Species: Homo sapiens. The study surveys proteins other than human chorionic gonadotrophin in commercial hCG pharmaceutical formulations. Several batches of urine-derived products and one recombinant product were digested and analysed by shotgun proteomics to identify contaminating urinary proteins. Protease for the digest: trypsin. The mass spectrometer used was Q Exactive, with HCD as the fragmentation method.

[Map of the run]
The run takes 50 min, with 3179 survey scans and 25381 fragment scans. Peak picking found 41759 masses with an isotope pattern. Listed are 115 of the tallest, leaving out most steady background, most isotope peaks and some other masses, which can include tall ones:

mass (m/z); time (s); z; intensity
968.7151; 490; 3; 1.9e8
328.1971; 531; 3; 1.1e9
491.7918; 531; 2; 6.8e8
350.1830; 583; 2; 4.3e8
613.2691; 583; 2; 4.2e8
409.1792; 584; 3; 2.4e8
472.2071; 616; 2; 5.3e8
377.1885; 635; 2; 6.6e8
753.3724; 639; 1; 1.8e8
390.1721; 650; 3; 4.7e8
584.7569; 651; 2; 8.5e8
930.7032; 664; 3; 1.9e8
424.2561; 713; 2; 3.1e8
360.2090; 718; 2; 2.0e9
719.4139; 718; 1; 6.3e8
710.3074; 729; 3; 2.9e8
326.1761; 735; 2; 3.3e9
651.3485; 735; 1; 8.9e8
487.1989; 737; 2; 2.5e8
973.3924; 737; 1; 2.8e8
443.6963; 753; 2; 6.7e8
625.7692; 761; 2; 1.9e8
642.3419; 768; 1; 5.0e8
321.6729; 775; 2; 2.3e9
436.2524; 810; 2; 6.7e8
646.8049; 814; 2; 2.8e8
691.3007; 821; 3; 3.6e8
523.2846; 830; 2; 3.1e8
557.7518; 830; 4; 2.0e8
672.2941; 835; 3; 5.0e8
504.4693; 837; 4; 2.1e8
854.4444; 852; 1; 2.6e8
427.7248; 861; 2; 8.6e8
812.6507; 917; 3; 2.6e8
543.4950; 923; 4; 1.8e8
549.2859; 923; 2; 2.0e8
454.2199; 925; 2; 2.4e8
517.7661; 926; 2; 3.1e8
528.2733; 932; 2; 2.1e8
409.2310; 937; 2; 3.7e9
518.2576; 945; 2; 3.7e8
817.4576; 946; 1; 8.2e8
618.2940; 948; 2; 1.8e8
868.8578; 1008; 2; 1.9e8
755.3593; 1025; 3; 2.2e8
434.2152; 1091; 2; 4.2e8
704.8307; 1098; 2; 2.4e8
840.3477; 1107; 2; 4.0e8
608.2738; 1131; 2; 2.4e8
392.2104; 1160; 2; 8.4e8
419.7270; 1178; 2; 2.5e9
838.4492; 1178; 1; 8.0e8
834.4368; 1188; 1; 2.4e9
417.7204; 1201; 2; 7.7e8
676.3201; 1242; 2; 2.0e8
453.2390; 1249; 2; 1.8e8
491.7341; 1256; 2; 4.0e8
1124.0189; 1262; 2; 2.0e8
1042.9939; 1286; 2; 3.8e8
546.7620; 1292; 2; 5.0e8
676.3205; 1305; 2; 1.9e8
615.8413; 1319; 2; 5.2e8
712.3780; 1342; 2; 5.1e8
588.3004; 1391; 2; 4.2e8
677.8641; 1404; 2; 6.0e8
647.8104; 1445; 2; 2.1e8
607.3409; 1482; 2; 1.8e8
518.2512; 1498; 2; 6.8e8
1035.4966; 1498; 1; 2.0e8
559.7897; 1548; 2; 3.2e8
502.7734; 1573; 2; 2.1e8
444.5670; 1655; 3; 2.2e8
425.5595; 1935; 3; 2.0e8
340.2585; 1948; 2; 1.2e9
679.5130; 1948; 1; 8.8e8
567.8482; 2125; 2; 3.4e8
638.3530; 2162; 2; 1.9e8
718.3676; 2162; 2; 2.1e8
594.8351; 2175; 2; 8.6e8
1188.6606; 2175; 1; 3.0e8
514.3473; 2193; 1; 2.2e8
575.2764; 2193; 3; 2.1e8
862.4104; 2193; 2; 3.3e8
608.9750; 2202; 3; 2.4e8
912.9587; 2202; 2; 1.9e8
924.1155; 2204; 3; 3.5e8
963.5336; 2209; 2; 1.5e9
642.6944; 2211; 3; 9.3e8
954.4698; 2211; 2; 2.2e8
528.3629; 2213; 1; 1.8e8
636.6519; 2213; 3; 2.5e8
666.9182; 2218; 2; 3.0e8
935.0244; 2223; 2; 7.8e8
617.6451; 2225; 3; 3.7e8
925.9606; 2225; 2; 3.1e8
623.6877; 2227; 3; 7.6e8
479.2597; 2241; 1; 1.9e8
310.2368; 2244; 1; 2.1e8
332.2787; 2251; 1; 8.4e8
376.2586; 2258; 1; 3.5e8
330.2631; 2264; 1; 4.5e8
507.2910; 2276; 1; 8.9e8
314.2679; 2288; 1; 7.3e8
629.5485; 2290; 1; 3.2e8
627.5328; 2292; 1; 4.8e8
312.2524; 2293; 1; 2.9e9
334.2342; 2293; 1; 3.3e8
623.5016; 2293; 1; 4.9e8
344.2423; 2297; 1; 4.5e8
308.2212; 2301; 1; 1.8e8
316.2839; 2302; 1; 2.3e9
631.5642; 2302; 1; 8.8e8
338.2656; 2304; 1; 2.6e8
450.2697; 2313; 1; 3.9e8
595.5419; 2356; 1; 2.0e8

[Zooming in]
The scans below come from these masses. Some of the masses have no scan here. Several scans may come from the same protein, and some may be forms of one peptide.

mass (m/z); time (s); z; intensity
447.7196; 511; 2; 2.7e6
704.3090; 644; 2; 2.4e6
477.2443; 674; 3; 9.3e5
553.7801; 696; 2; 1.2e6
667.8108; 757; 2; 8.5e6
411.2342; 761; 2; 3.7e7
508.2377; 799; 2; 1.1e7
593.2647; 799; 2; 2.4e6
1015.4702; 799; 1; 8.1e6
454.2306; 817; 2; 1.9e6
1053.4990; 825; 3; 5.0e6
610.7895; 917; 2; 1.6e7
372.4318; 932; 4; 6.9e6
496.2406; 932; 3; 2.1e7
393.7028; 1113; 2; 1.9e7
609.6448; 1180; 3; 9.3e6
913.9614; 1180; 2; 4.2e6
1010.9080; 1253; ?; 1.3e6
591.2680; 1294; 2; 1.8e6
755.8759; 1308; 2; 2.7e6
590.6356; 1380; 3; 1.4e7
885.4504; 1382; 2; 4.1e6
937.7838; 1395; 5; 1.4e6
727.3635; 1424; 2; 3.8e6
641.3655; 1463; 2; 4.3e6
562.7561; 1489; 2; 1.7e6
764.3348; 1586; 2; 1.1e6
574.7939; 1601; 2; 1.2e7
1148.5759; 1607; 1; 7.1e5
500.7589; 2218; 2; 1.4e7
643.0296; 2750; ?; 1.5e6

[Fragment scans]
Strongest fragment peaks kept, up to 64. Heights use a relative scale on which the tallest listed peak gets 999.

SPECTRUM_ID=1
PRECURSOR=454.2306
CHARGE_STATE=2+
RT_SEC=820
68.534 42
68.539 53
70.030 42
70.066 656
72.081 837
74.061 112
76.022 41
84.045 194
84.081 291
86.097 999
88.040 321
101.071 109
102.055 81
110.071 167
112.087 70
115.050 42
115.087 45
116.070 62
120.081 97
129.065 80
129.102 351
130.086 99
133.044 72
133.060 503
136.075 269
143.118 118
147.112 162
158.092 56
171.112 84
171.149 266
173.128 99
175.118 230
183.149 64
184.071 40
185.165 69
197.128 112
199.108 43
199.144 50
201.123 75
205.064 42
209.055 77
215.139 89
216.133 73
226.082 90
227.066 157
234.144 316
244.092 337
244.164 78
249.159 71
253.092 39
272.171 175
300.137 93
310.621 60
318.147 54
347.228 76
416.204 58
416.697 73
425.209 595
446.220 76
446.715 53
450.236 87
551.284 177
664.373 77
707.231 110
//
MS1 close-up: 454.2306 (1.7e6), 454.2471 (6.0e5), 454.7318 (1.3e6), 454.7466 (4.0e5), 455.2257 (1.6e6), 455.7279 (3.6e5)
First choice: DQITCISK
Confidence: firm
Source protein: Prolow-density lipoprotein receptor-related protein 1 (LRP1, Q07954)
Peak annotations:
74.06  T immonium
84.05  Q-17 immonium
84.08  K-17 immonium
86.10  L/I immonium
88.04  a1
101.07  Q immonium
129.10  y1-18
130.09  y1-17
147.11  y1
216.13  y2-18
226.08  b2-18
227.07  b2-17
234.14  y2
244.09  b2
300.14  internal ITC-18
318.15  internal ITC
347.23  y3
450.24  y4
551.28  y5
664.37  y6

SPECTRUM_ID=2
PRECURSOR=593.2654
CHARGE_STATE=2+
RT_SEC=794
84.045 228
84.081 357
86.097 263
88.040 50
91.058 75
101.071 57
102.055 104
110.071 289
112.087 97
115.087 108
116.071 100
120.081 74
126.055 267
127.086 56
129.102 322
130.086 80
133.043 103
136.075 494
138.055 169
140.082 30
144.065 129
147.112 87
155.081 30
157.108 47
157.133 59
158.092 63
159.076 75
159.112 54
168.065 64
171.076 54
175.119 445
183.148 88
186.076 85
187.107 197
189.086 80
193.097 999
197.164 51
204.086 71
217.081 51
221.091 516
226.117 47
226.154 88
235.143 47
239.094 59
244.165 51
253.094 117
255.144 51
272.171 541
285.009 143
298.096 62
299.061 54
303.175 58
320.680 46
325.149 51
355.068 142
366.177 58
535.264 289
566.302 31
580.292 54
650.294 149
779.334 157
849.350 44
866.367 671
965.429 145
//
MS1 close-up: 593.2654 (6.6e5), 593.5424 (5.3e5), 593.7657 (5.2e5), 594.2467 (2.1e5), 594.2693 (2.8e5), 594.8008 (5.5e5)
First choice: GYVSEDC(cam)SIR
Confidence: firm
Source protein: Tenascin-X (TNXB, P22105)
Peak annotations:
84.05  E-18 immonium
86.10  L/I immonium
88.04  D immonium
102.06  E immonium
112.09  R-17 immonium
133.04  C(cam) immonium
136.08  Y immonium
157.11  y1-18
158.09  y1-17
159.11  internal VS-28
175.12  y1
187.11  internal VS
189.09  internal SE-28
193.10  a2
217.08  internal SE
221.09  b2
535.26  y4
650.29  y5
779.33  y6
849.35  y7-17
866.37  y7
965.43  y8

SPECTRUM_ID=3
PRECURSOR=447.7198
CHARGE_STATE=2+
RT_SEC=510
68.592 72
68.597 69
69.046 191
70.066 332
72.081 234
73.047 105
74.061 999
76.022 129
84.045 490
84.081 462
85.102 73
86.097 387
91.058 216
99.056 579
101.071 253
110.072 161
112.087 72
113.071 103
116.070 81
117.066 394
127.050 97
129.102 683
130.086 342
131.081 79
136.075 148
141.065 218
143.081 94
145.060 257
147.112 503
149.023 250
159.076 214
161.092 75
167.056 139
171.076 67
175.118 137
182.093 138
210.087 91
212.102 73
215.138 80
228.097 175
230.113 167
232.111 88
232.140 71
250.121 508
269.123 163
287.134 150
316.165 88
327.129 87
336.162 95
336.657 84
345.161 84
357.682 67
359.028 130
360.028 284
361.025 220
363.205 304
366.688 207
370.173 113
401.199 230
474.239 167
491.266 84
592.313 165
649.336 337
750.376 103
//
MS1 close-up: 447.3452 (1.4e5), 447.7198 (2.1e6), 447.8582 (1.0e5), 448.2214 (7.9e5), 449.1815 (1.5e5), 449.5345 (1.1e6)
First choice: GSTGTQLCK
Confidence: firm
Source protein: Interleukin-18-binding protein (IL18BP, O95998)
Peak annotations:
74.06  T immonium
84.05  Q-17 immonium
84.08  K-17 immonium
86.10  L/I immonium
101.07  Q immonium
117.07  a2
127.05  b2-18
129.10  y1-18
130.09  y1-17
145.06  b2
147.11  y1
228.10  b3-18
232.11  y2-18
250.12  y2
269.12  internal GTQ-18
287.13  internal GTQ
316.17  y6-18(2+)
345.16  internal QLC
363.21  y3
366.69  y7-18(2+)
474.24  y4-17
491.27  y4
592.31  y5
649.34  y6
750.38  y7

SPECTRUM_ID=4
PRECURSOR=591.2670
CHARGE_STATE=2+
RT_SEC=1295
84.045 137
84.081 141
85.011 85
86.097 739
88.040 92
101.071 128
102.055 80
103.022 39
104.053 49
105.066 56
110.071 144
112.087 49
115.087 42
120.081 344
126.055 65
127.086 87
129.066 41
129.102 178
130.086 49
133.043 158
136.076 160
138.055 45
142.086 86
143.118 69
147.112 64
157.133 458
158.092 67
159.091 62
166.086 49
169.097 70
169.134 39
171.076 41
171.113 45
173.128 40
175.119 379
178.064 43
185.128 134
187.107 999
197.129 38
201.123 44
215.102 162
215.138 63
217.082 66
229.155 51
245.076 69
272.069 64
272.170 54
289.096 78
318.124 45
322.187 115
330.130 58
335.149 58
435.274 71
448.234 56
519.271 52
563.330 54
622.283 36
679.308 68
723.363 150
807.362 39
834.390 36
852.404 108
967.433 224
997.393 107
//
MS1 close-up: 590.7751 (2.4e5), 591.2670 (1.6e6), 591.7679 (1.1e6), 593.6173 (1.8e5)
First choice: DVDEC(cam)QLFR
Confidence: firm
Source protein: Latent-transforming growth factor beta-binding protein 4 (LTBP4, Q8N2S1)
Peak annotations:
84.05  E-18 immonium
86.10  L/I immonium
88.04  a1
101.07  Q immonium
102.06  E immonium
112.09  R-17 immonium
120.08  F immonium
133.04  C(cam) immonium
158.09  y1-17
175.12  y1
187.11  a2
215.10  b2
217.08  internal DE-28
245.08  internal DE
289.10  internal C(cam)Q
322.19  y2
330.13  b3
435.27  y3
563.33  y4
723.36  y5
834.39  y6-18
852.40  y6
967.43  y7

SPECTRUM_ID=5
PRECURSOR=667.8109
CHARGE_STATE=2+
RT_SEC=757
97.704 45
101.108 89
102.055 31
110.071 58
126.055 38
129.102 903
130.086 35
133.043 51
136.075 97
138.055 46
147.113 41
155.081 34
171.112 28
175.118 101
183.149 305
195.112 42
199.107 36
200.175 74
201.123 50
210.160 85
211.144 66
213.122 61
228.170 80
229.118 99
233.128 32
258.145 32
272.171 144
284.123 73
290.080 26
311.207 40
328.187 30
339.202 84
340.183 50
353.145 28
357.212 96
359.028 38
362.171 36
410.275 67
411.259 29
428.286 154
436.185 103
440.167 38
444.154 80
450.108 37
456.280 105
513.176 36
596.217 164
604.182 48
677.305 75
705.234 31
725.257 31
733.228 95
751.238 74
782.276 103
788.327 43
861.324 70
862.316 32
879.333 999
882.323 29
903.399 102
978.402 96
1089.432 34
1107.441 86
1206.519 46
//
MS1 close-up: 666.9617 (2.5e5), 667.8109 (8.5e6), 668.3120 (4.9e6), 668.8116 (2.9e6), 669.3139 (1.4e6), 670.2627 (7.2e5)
First choice: KVEVPGEC(cam)C(cam)EK
Confidence: firm
Source protein: CCN family member 3 (CCN3, P48745)
Peak annotations:
101.11  a1
102.06  E immonium
129.10  y1-18
130.09  y1-17
133.04  C(cam) immonium
147.11  y1
155.08  internal PG
200.18  a2
201.12  internal VE-28
210.16  b2-18
211.14  b2-17
228.17  b2
229.12  internal VE
258.15  y2-18
284.12  internal PGE
290.08  internal EC(cam)
328.19  internal VEV
339.20  b3-18
340.18  b3-17
357.21  b3
428.29  a4
436.19  y3
440.17  y7(2+)
444.15  internal PGEC(cam)
450.11  internal EC(cam)C(cam)
456.28  b4
596.22  y4
604.18  internal PGEC(cam)C(cam)
725.26  y5
733.23  internal PGEC(cam)C(cam)E
782.28  y6
861.32  y7-18
862.32  y7-17
879.33  y7
978.40  y8
1089.43  y9-18
1107.44  y9
1206.52  y10

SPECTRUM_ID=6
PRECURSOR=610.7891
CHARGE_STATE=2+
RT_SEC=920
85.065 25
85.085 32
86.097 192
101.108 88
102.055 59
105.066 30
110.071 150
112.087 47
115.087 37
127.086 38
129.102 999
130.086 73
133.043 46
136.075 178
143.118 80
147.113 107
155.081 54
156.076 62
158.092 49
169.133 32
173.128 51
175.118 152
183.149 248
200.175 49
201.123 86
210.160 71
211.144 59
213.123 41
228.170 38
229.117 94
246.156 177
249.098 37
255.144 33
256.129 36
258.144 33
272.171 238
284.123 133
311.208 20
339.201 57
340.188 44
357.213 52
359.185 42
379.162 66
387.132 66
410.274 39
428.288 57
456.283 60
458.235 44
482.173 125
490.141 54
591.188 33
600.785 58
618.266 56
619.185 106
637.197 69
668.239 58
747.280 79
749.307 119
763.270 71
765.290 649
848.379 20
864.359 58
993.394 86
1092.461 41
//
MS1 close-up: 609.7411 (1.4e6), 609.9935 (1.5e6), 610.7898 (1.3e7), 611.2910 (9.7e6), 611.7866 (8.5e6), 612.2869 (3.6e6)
Against scan 5, this peptide measures about 114.04 Da lighter. The peaks in common include scan 5's b2, b3, b4 and y1. Moved by the same mass: that scan's y4 to 482.17, y6 to 668.24, y7 to 765.29, y8 to 864.36, y9 to 993.39.
First choice: KVEVPGECCEK
Confidence: firm
Source protein: CCN family member 3 (CCN3, P48745)
Peak annotations:
101.11  a1
102.06  E immonium
129.10  y1-18
130.09  y1-17
147.11  y1
200.18  a2
210.16  b2-18
211.14  b2-17
228.17  b2
258.14  y2-18
284.12  internal PGE
339.20  b3-18
340.19  b3-17
357.21  b3
379.16  y3
387.13  internal PGEC
428.29  a4
456.28  b4
482.17  y4
490.14  internal PGECC
619.19  internal PGECCE
668.24  y6
747.28  y7-18
765.29  y7
864.36  y8
993.39  y9
1092.46  y10

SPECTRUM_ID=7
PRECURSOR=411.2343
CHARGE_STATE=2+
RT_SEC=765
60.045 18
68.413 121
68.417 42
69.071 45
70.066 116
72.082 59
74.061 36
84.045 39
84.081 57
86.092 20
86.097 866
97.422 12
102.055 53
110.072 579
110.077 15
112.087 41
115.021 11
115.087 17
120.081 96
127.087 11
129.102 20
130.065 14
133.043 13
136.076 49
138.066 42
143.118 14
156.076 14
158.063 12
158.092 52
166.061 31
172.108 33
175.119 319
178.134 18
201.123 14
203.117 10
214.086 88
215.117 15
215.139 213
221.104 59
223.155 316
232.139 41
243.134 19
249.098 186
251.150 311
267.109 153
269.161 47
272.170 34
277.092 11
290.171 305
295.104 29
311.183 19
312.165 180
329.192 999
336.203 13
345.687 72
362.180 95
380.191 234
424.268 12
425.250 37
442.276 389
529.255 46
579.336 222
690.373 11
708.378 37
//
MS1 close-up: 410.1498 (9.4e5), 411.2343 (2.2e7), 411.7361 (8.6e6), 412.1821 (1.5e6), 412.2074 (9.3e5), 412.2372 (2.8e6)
First choice: IEHLPGR
Confidence: firm
Source protein: Interleukin-18-binding protein (IL18BP, O95998)
Peak annotations:
70.07  P immonium
84.05  E-18 immonium
86.10  L/I immonium
102.06  E immonium
110.07  H immonium
112.09  R-17 immonium
158.09  y1-17
175.12  y1
215.14  a2
223.16  internal HL-28
232.14  y2
243.13  b2
249.10  internal EH-18
251.15  internal HL
267.11  internal EH
290.17  y5(2+)
311.18  y3-18
312.17  y3-17
329.19  y3
345.69  y6-18(2+)
362.18  b3-18
380.19  b3
424.27  y4-18
425.25  y4-17
442.28  y4
579.34  y5
690.37  y6-18
708.38  y6

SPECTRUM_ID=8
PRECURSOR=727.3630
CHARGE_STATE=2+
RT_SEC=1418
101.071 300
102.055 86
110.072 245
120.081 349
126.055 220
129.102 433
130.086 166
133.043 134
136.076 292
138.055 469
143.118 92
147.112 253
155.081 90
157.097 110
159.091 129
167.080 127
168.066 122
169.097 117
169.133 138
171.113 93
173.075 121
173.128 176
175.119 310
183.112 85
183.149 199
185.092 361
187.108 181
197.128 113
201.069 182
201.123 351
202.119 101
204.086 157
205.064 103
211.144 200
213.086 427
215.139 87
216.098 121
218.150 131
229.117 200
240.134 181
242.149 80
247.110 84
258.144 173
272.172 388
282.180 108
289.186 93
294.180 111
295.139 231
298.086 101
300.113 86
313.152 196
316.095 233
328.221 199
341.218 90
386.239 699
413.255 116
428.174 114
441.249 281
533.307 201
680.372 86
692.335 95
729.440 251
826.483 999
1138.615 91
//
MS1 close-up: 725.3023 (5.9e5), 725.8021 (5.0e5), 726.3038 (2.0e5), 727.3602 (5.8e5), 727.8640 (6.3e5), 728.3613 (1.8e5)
First choice: DPCPSQPPVFPAAK
Confidence: firm
Source protein: Interleukin-18-binding protein (IL18BP, O95998)
Peak annotations:
101.07  Q immonium
120.08  F immonium
129.10  y1-18
130.09  y1-17
147.11  y1
185.09  a2
201.12  y2-17
213.09  b2
218.15  y2
240.13  internal PAA
289.19  y3
294.18  internal PPV
295.14  internal PSQ-18
298.09  b3-18
313.15  internal PSQ
316.10  b3
386.24  y4
441.25  internal PPVF
533.31  y5
826.48  y8
1138.62  y11

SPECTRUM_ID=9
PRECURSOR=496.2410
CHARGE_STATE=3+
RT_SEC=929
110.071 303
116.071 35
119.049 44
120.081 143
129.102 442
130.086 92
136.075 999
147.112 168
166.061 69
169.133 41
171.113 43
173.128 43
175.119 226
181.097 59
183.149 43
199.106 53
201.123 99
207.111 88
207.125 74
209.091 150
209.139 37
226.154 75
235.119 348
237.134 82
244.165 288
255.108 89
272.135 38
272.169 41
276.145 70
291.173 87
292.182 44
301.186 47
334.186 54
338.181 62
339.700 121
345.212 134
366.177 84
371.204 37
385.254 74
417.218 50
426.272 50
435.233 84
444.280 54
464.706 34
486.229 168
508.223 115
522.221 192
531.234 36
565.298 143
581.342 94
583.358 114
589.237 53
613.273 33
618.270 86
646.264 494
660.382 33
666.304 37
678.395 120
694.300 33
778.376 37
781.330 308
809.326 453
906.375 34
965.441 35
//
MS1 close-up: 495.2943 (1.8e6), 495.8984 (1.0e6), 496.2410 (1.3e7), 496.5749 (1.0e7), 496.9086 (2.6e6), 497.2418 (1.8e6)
First choice: DRVDCGYPHVTPK
Confidence: firm
Source protein: Trefoil factor 3 (TFF3, Q07654)
Peak annotations:
110.07  H immonium
129.10  y1-18
130.09  y1-17
136.08  Y immonium
147.11  y1
171.11  internal TP-28
173.13  internal VT-28
181.10  internal TP-18
199.11  internal TP
201.12  internal VT
207.13  internal PH-28
209.14  internal HV-28
226.15  y2-18
235.12  internal PH
237.13  internal HV
244.17  y2
255.11  b2-17
272.14  b2
291.17  y5(2+)
334.19  internal PHV
338.18  internal HVT
339.70  y6(2+)
345.21  y3
371.20  b3
426.27  y4-18
435.23  internal PHVT
444.28  y4
486.23  b4
522.22  b9(2+)
581.34  y5
589.24  b5
613.27  b11-18(2+)
646.26  b6
660.38  y6-18
678.40  y6
781.33  a7
809.33  b7
906.38  b8

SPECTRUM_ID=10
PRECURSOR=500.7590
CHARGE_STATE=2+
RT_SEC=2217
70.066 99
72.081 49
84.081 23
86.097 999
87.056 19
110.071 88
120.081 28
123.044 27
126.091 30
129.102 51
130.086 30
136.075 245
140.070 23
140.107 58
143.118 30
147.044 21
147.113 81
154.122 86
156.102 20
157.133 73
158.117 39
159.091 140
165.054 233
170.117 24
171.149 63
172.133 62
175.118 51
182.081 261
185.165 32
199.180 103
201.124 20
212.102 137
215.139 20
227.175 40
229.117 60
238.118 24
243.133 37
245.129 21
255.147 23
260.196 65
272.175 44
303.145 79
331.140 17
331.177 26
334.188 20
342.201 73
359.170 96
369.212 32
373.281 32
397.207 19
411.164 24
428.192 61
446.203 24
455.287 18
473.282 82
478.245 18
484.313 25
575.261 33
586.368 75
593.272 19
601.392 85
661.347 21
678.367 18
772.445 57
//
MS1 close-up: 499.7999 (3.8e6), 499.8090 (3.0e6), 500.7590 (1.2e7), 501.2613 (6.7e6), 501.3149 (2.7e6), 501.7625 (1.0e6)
First choice: FPNFSILY
Confidence: tentative
Source protein: Interleukin-18-binding protein (IL18BP, O95998), if the peptide is right
Peak annotations:
70.07  P immonium
86.10  L/I immonium
87.06  N immonium
120.08  F immonium
136.08  Y immonium
182.08  y1
199.18  internal IL-28
201.12  internal SI
212.10  internal PN
227.18  internal IL
245.13  b2
331.18  a3
359.17  b3
446.20  internal PNFS
575.26  b5-18
593.27  b5

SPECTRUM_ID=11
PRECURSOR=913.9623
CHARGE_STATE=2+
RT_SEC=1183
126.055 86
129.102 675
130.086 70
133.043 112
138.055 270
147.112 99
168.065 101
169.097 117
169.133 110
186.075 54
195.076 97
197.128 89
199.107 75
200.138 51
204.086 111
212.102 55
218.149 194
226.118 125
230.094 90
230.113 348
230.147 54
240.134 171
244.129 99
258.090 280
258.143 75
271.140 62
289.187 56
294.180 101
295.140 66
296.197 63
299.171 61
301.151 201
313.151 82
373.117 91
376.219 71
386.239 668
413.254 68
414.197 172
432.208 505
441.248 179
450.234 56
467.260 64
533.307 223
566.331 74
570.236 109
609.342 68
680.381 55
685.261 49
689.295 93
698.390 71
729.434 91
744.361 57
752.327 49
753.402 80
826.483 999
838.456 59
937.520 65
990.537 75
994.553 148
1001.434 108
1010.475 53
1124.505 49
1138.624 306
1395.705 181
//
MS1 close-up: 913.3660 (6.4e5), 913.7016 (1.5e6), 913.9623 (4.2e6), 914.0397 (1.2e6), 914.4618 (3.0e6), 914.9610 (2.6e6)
Relative to scan 8, this peptide measures about 373.20 Da heavier. Shared peaks include scan 8's y1, y2, y3, y4, y5, y8 and y11. Shifted by that mass: that scan's b3 to 689.30 (b6 here).
First choice: STKDPC(cam)PSQPPVFPAAK
Confidence: firm
Source protein: Interleukin-18-binding protein (IL18BP, O95998)
Peak annotations:
129.10  y1-18
130.09  y1-17
133.04  C(cam) immonium
147.11  y1
169.10  internal PA
169.13  internal PV-28
197.13  internal PV
200.14  y2-18
218.15  y2
226.12  internal QP
230.09  internal PC(cam)-28
240.13  internal PAA
244.13  internal KD
258.09  internal PC(cam)
289.19  y3
294.18  internal PPV
295.14  internal PSQ-18
299.17  b3-18
313.15  internal PSQ
373.12  internal DPC(cam)
386.24  y4
414.20  b4-18
432.21  b4
441.25  internal PPVF
533.31  y5
570.24  internal PC(cam)PSQ
609.34  internal PPVFPA
689.30  b6
729.43  y7
826.48  y8
937.52  y9-17
1001.43  b9
1138.62  y11
1395.71  y13

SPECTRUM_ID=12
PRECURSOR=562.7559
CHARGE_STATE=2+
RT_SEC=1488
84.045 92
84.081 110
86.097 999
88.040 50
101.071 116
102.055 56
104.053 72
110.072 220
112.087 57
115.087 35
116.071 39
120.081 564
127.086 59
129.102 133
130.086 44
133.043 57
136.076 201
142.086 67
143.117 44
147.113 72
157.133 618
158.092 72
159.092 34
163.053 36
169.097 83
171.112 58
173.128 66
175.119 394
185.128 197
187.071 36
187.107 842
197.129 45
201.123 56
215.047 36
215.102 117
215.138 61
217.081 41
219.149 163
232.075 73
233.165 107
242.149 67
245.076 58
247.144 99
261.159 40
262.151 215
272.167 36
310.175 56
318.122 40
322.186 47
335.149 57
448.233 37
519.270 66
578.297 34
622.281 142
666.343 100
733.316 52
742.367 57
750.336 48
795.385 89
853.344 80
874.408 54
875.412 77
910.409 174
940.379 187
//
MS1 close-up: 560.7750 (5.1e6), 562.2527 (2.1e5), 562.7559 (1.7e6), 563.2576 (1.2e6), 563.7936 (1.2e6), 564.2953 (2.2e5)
Compared with scan 4, the neutral mass is about 57.02 Da lighter. Recurring here: scan 4's b2, y1 and y2. Shifted by that mass: scan 4's y5 to 666.34, y6 to 795.39, y7 to 910.41.
First choice: DVDECQLFR
Confidence: firm
Source protein: Latent-transforming growth factor beta-binding protein 4 (LTBP4, Q8N2S1)
Peak annotations:
84.05  E-18 immonium
86.10  L/I immonium
88.04  a1
101.07  Q immonium
102.06  E immonium
112.09  R-17 immonium
120.08  F immonium
158.09  y1-17
175.12  y1
187.11  a2
215.10  b2
217.08  internal DE-28
232.08  internal CQ
233.17  internal LF-28
242.15  internal QL
245.08  internal DE
261.16  internal LF
322.19  y2
666.34  y5
795.39  y6
910.41  y7

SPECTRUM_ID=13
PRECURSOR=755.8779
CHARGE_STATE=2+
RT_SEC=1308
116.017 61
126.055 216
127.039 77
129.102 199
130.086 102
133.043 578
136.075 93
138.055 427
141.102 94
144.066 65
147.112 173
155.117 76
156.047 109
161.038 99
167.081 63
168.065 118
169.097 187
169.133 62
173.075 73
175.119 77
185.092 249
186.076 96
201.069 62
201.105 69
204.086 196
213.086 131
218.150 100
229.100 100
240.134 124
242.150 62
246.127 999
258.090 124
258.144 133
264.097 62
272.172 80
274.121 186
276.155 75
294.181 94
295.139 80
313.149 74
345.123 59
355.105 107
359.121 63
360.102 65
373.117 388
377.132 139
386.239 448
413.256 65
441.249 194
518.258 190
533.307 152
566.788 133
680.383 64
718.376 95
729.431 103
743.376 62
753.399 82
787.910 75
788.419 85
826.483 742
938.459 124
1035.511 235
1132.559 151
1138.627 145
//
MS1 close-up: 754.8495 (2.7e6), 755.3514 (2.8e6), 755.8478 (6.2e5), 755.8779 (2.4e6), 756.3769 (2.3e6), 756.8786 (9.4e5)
Against scan 8, this peptide measures about 57.03 Da heavier. Shared peaks include that scan's b2, y1, y2, y4, y5, y8 and y11. Moved by the same mass: scan 8's b3 to 373.12.
First choice: DPC(cam)PSQPPVFPAAK
Confidence: firm
Source protein: Interleukin-18-binding protein (IL18BP, O95998)
Peak annotations:
129.10  y1-18
130.09  y1-17
133.04  C(cam) immonium
147.11  y1
185.09  a2
213.09  b2
218.15  y2
240.13  internal PAA
294.18  internal PPV
295.14  internal PSQ-18
313.15  internal PSQ
345.12  a3
355.11  b3-18
373.12  b3
386.24  y4
441.25  internal PPVF
533.31  y5
729.43  y7
826.48  y8
1138.63  y11

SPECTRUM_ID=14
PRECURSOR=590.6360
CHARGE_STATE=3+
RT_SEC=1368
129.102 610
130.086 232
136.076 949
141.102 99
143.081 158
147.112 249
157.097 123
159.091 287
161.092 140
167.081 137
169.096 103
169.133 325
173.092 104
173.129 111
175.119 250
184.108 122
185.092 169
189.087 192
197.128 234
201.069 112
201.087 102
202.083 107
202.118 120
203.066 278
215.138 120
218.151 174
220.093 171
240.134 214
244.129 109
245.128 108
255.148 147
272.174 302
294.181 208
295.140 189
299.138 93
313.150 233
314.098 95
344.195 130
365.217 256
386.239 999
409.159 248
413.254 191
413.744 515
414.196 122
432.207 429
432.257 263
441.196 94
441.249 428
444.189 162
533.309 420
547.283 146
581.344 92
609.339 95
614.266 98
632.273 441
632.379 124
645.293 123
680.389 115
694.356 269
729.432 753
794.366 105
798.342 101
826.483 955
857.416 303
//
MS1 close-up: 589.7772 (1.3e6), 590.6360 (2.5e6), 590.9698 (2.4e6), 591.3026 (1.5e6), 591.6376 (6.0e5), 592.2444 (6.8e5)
Compared with scan 11, the neutral mass is about 57.02 Da lighter. Recurring here: that scan's b4, y1, y2, y4, y5, y7 and y8. Moved by the same mass: that scan's b6 to 632.27.
First choice: STKDPCPSQPPVFPAAK
Confidence: firm
Source protein: Interleukin-18-binding protein (IL18BP, O95998)
Peak annotations:
129.10  y1-18
130.09  y1-17
141.10  internal PA-28
143.08  internal AA
147.11  y1
157.10  internal PS-28
161.09  a2
167.08  internal PS-18
169.10  internal PA
169.13  internal PV-28
185.09  internal PS
189.09  b2
197.13  internal PV
201.07  internal PC
218.15  y2
240.13  internal PAA
244.13  internal KD
245.13  internal FP
294.18  internal PPV
295.14  internal PSQ-18
313.15  internal PSQ
344.20  internal PVF
365.22  y7(2+)
386.24  y4
413.74  y8(2+)
414.20  b4-18
432.21  b4
441.25  internal PPVF
444.19  internal KDPC
533.31  y5
609.34  internal PPVFPA
614.27  b6-18
632.27  b6
632.38  y6
729.43  y7
798.34  b8-18
826.48  y8

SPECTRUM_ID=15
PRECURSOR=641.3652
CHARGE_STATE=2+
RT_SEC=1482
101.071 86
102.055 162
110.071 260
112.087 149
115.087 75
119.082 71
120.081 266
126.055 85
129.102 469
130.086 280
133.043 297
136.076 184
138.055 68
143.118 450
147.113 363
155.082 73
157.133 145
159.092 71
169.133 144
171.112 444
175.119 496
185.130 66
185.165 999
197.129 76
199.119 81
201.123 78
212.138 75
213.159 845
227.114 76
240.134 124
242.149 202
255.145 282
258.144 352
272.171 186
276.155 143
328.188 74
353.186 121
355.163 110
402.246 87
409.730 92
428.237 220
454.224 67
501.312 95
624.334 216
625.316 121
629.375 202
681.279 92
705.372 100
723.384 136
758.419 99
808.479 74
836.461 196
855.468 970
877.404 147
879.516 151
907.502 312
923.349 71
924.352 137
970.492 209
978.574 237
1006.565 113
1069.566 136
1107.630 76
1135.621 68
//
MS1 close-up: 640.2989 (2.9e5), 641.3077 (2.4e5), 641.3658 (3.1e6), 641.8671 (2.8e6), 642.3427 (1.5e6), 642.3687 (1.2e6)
First choice: VLVDPEQVVQR
Confidence: firm
Source protein: Interleukin-18-binding protein (IL18BP, O95998)
Peak annotations:
101.07  Q immonium
102.06  E immonium
112.09  R-17 immonium
175.12  y1
185.17  a2
213.16  b2
328.19  internal LVD
355.16  internal PEQ
402.25  y3
428.24  y7(2+)
501.31  y4
629.38  y5
758.42  y6
855.47  y7
970.49  y8
1069.57  y9

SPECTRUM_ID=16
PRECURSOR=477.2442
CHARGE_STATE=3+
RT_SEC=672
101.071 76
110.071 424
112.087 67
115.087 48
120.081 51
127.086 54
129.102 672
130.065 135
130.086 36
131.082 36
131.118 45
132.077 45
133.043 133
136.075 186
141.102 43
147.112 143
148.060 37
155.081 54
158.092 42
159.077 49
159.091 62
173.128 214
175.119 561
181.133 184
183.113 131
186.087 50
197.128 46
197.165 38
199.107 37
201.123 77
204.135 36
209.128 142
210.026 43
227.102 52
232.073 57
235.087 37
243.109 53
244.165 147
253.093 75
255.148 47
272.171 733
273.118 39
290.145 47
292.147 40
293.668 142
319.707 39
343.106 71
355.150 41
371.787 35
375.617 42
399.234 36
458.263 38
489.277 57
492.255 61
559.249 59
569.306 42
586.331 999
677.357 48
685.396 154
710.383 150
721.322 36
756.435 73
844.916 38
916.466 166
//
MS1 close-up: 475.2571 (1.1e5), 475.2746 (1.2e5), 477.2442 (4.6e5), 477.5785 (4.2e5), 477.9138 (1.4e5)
First choice: LSANQC(cam)AVPAKDR
Confidence: firm
Source protein: Trefoil factor 3 (TFF3, Q07654)
Peak annotations:
101.07  Q immonium
112.09  R-17 immonium
133.04  C(cam) immonium
158.09  y1-17
173.13  a2
175.12  y1
183.11  b2-18
201.12  b2
244.17  a3
273.12  y2-17
290.15  y2
293.67  y5(2+)
489.28  y4
569.31  y5-17
586.33  y5
685.40  y6
756.44  y7
916.47  y8

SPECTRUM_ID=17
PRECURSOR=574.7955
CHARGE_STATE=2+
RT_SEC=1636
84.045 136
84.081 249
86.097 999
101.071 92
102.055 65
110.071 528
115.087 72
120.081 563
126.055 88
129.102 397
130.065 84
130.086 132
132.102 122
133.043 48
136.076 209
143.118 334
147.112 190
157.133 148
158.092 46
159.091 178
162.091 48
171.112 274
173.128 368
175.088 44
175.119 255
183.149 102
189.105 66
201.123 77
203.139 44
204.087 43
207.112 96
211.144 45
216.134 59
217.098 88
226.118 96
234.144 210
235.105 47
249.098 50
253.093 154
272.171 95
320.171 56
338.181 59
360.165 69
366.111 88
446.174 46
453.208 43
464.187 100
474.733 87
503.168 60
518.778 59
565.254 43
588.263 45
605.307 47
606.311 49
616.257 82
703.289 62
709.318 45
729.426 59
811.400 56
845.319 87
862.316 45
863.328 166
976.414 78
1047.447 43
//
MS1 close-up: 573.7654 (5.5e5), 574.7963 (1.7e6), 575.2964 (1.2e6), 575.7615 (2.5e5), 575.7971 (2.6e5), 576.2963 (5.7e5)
First choice: SIHDFCLVSK
Confidence: firm
Source protein: Kunitz-type protease inhibitor 2 (SPINT2, O43291)
Peak annotations:
84.08  K-17 immonium
86.10  L/I immonium
110.07  H immonium
120.08  F immonium
129.10  y1-18
130.09  y1-17
147.11  y1
173.13  a2
201.12  b2
216.13  y2-18
234.14  y2
253.09  internal HD
320.17  b3-18
338.18  b3
366.11  internal DFC
453.21  b4
474.73  y8(2+)
503.17  internal HDFC
703.29  b6
811.40  y7

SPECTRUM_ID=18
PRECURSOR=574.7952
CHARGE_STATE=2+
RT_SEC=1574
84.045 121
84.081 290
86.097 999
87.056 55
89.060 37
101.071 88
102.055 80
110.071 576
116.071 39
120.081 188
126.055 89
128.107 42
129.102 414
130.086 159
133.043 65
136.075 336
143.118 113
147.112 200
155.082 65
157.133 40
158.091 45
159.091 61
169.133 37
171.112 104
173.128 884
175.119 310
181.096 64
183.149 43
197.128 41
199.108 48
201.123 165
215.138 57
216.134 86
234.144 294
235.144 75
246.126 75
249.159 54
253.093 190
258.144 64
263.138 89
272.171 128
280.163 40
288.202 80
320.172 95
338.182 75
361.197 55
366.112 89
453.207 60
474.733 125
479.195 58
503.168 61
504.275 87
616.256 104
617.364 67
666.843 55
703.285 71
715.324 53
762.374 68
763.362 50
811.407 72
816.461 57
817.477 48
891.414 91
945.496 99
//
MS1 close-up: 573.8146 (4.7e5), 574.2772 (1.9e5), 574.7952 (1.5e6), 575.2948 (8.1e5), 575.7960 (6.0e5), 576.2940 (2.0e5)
Same precursor as scan 17. Recurring here: scan 17's b2, b3, b4, b6, y1, y2, y7 and y8(2+).
First choice: SIHDFCLVSK
Confidence: firm
Source protein: Kunitz-type protease inhibitor 2 (SPINT2, O43291)
Peak annotations:
84.08  K-17 immonium
86.10  L/I immonium
110.07  H immonium
120.08  F immonium
129.10  y1-18
130.09  y1-17
147.11  y1
173.13  a2
201.12  b2
216.13  y2-18
234.14  y2
253.09  internal HD
320.17  b3-18
338.18  b3
366.11  internal DFC
453.21  b4
474.73  y8(2+)
479.20  internal DFCL
503.17  internal HDFC
703.29  b6
811.41  y7

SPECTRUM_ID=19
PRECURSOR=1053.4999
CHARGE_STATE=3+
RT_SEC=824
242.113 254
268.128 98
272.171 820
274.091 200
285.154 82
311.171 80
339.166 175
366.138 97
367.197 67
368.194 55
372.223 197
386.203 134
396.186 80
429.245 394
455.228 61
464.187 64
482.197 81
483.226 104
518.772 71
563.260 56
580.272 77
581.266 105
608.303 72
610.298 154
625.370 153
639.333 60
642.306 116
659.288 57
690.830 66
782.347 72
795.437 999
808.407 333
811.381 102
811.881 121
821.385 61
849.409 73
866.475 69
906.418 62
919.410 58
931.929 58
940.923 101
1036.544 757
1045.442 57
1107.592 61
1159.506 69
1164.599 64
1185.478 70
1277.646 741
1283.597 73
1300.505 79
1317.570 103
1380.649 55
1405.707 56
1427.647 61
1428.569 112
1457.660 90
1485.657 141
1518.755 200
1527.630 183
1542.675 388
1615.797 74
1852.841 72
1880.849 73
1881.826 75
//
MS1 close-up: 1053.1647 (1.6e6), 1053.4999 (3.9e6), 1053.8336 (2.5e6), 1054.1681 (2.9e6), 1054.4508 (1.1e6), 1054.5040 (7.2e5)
First choice: DGSPGGKGDRGENGSPGAPGAPGHPGPP(ox)GPVGPAGK
Confidence: speculative
Runners-up: DGSPGGKGDRGENGSPGAP(ox)GAPGHPGPPGPVGPAGK (speculative); DGSPGGKGDRGENGSP(ox)GAPGAPGHPGPPGPVGPAGK (speculative)
These differ only in where the modification sits.
Source protein: Collagen alpha-1(III) chain (COL3A1, P02461), if the peptide is right
Peak annotations, assuming the first:
372.22  y4
429.25  y5
581.27  b7-18
625.37  y7
795.44  y9

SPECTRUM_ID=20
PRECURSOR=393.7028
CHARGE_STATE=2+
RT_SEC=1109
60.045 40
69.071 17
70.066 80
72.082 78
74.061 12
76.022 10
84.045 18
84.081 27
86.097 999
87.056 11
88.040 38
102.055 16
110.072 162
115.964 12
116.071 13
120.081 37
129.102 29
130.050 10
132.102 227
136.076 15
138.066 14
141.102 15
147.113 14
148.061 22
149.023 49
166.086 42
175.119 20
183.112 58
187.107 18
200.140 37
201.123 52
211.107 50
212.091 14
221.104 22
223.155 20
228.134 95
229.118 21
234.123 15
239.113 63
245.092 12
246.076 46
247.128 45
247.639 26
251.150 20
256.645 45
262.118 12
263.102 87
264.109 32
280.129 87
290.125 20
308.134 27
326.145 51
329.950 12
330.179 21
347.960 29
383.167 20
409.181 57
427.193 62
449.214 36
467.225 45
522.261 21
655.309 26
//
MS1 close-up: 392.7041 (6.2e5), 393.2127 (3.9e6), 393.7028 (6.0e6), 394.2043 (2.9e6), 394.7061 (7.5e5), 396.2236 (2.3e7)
First choice: STHTLDL
Confidence: good
Source protein: Galectin-3-binding protein (LGALS3BP, Q08380) (or a close relative)
Peak annotations:
60.05  a1
74.06  T immonium
86.10  L/I immonium
88.04  D immonium
110.07  H immonium
132.10  y1
221.10  internal TH-18
229.12  y2-18
239.11  internal TH
247.13  y2
308.13  b3-18
326.15  b3
409.18  b4-18
427.19  b4
467.23  internal HTLD
522.26  b5-18
655.31  b6

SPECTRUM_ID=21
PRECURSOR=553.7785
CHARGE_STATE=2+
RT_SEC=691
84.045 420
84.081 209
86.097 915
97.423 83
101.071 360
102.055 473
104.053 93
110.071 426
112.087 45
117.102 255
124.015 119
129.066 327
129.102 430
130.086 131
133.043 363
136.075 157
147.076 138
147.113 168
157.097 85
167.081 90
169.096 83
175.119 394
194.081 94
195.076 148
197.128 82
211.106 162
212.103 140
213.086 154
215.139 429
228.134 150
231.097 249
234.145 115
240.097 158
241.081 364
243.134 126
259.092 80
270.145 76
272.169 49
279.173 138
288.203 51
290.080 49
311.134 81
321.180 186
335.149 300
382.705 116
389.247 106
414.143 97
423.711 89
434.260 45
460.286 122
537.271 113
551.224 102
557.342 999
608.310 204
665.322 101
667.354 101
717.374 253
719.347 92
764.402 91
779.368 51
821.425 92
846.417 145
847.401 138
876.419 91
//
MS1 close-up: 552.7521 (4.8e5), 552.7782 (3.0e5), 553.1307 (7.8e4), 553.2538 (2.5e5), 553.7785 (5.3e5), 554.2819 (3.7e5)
First choice: LEQQACLSSK
Confidence: firm
Source protein: Testican-2 (SPOCK2, Q92563)
Peak annotations:
84.05  E-18 immonium
84.08  K-17 immonium
86.10  L/I immonium
101.07  Q immonium
102.06  E immonium
129.10  y1-18
130.09  y1-17
147.11  y1
215.14  a2
234.15  y2
243.13  b2
321.18  y3
423.71  y8-18(2+)
434.26  y4
537.27  y5
608.31  y6
846.42  y8-18
847.40  y8-17

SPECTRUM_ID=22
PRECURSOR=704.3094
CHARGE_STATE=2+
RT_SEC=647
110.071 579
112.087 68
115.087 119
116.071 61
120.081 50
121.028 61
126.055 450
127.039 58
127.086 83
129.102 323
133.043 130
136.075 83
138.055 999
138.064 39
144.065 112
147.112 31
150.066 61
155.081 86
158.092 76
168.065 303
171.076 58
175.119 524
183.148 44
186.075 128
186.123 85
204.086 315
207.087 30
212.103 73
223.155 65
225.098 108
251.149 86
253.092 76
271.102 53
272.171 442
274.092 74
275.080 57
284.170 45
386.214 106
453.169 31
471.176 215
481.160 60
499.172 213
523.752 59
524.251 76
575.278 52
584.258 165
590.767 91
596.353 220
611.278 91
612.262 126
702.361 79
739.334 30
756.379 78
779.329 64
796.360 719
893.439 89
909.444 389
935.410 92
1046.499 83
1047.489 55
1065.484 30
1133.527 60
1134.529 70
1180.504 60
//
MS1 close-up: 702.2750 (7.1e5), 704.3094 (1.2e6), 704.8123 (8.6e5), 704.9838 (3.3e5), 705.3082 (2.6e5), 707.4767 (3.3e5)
First choice: GGC(cam)SHLGQSYADR
Confidence: firm
Source protein: Collagen alpha-1(III) chain (COL3A1, P02461)
Peak annotations:
110.07  H immonium
112.09  R-17 immonium
133.04  C(cam) immonium
136.08  Y immonium
158.09  y1-17
175.12  y1
275.08  b3
471.18  a5
481.16  b5-18
499.17  b5
523.75  y9(2+)
524.25  y4
584.26  a6
611.28  y5
612.26  b6
739.33  y6
779.33  b8-18
796.36  y7
909.44  y8
1046.50  y9
1133.53  y10
1134.53  y10 isotope

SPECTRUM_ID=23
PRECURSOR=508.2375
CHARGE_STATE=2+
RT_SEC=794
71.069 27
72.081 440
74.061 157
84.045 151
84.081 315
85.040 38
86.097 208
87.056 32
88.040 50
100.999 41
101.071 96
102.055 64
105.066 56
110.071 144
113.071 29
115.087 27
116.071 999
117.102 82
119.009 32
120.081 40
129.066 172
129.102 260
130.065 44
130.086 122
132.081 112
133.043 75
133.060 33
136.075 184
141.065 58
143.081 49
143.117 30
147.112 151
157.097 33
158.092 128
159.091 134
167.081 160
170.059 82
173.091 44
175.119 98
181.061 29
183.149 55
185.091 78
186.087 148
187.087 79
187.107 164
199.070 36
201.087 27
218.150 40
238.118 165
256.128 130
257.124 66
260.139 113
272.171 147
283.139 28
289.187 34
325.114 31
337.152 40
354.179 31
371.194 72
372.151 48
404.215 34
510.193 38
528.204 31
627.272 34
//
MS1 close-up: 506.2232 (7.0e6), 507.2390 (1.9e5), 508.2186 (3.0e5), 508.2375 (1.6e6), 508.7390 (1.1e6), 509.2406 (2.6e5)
First choice: NAADSSVPSAP
Confidence: firm
Source protein: Kunitz-type protease inhibitor 2 (SPINT2, O43291)
Peak annotations:
72.08  V immonium
87.06  a1
88.04  D immonium
116.07  y1
158.09  a2
186.09  b2
187.11  y2
256.13  y3-18
257.12  b3
371.19  y4
372.15  b4
528.20  b6-18
627.27  b7-18

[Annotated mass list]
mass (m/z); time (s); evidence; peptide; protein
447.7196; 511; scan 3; GSTGTQLCK; IL18BP
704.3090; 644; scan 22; GGC(cam)SHLGQSYADR; COL3A1
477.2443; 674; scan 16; LSANQC(cam)AVPAKDR; TFF3
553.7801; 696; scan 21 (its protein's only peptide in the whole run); LEQQACLSSK; SPOCK2 (rests on one peptide)
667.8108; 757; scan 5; KVEVPGEC(cam)C(cam)EK; CCN3
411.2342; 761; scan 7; IEHLPGR; IL18BP
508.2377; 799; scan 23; NAADSSVPSAP; SPINT2
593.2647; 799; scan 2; GYVSEDC(cam)SIR; TNXB
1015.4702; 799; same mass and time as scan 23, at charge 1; NAADSSVPSAP; SPINT2
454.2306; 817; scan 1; DQITCISK; LRP1
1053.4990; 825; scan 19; DGSPGGKGDRGENGSPGAPGAPGHPGPP(ox)GPVGPAGK (only a guess); COL3A1, if the peptide is right
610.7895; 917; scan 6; KVEVPGECCEK; CCN3
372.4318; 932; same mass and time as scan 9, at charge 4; DRVDCGYPHVTPK; TFF3
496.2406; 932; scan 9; DRVDCGYPHVTPK; TFF3
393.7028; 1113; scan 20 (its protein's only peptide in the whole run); STHTLDL; LGALS3BP (or a close relative) (rests on one peptide)
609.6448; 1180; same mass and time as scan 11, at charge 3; STKDPC(cam)PSQPPVFPAAK; IL18BP
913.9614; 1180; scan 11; STKDPC(cam)PSQPPVFPAAK; IL18BP
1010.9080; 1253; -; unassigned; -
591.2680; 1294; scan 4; DVDEC(cam)QLFR; LTBP4
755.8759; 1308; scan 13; DPC(cam)PSQPPVFPAAK; IL18BP
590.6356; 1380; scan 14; STKDPCPSQPPVFPAAK; IL18BP
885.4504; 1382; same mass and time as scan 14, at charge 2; STKDPCPSQPPVFPAAK; IL18BP
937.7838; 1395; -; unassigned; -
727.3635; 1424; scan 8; DPCPSQPPVFPAAK; IL18BP
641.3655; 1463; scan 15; VLVDPEQVVQR; IL18BP
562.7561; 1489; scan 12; DVDECQLFR; LTBP4
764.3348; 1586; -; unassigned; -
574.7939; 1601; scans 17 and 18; SIHDFCLVSK; SPINT2
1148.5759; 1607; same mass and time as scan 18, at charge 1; SIHDFCLVSK; SPINT2
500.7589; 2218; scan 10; FPNFSILY (only a guess); IL18BP, if the peptide is right
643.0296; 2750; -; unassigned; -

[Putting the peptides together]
- Scans 3, 7, 8, 11, 13, 14 and 15: 5 peptides of Interleukin-18-binding protein (IL18BP, O95998). These scans cover residues 46-62, 107-113, 124-132 and 151-161 of its 194 residues. Scan 10 may belong here too.
- Scans 9 and 16: 2 peptides of Trefoil factor 3 (TFF3, Q07654). These scans cover residues 27-50 of its 80 residues.
- Scans 17, 18 and 23: 2 peptides of Kunitz-type protease inhibitor 2 (SPINT2, O43291). These scans cover residues 33-42 and 104-114 of its 252 residues.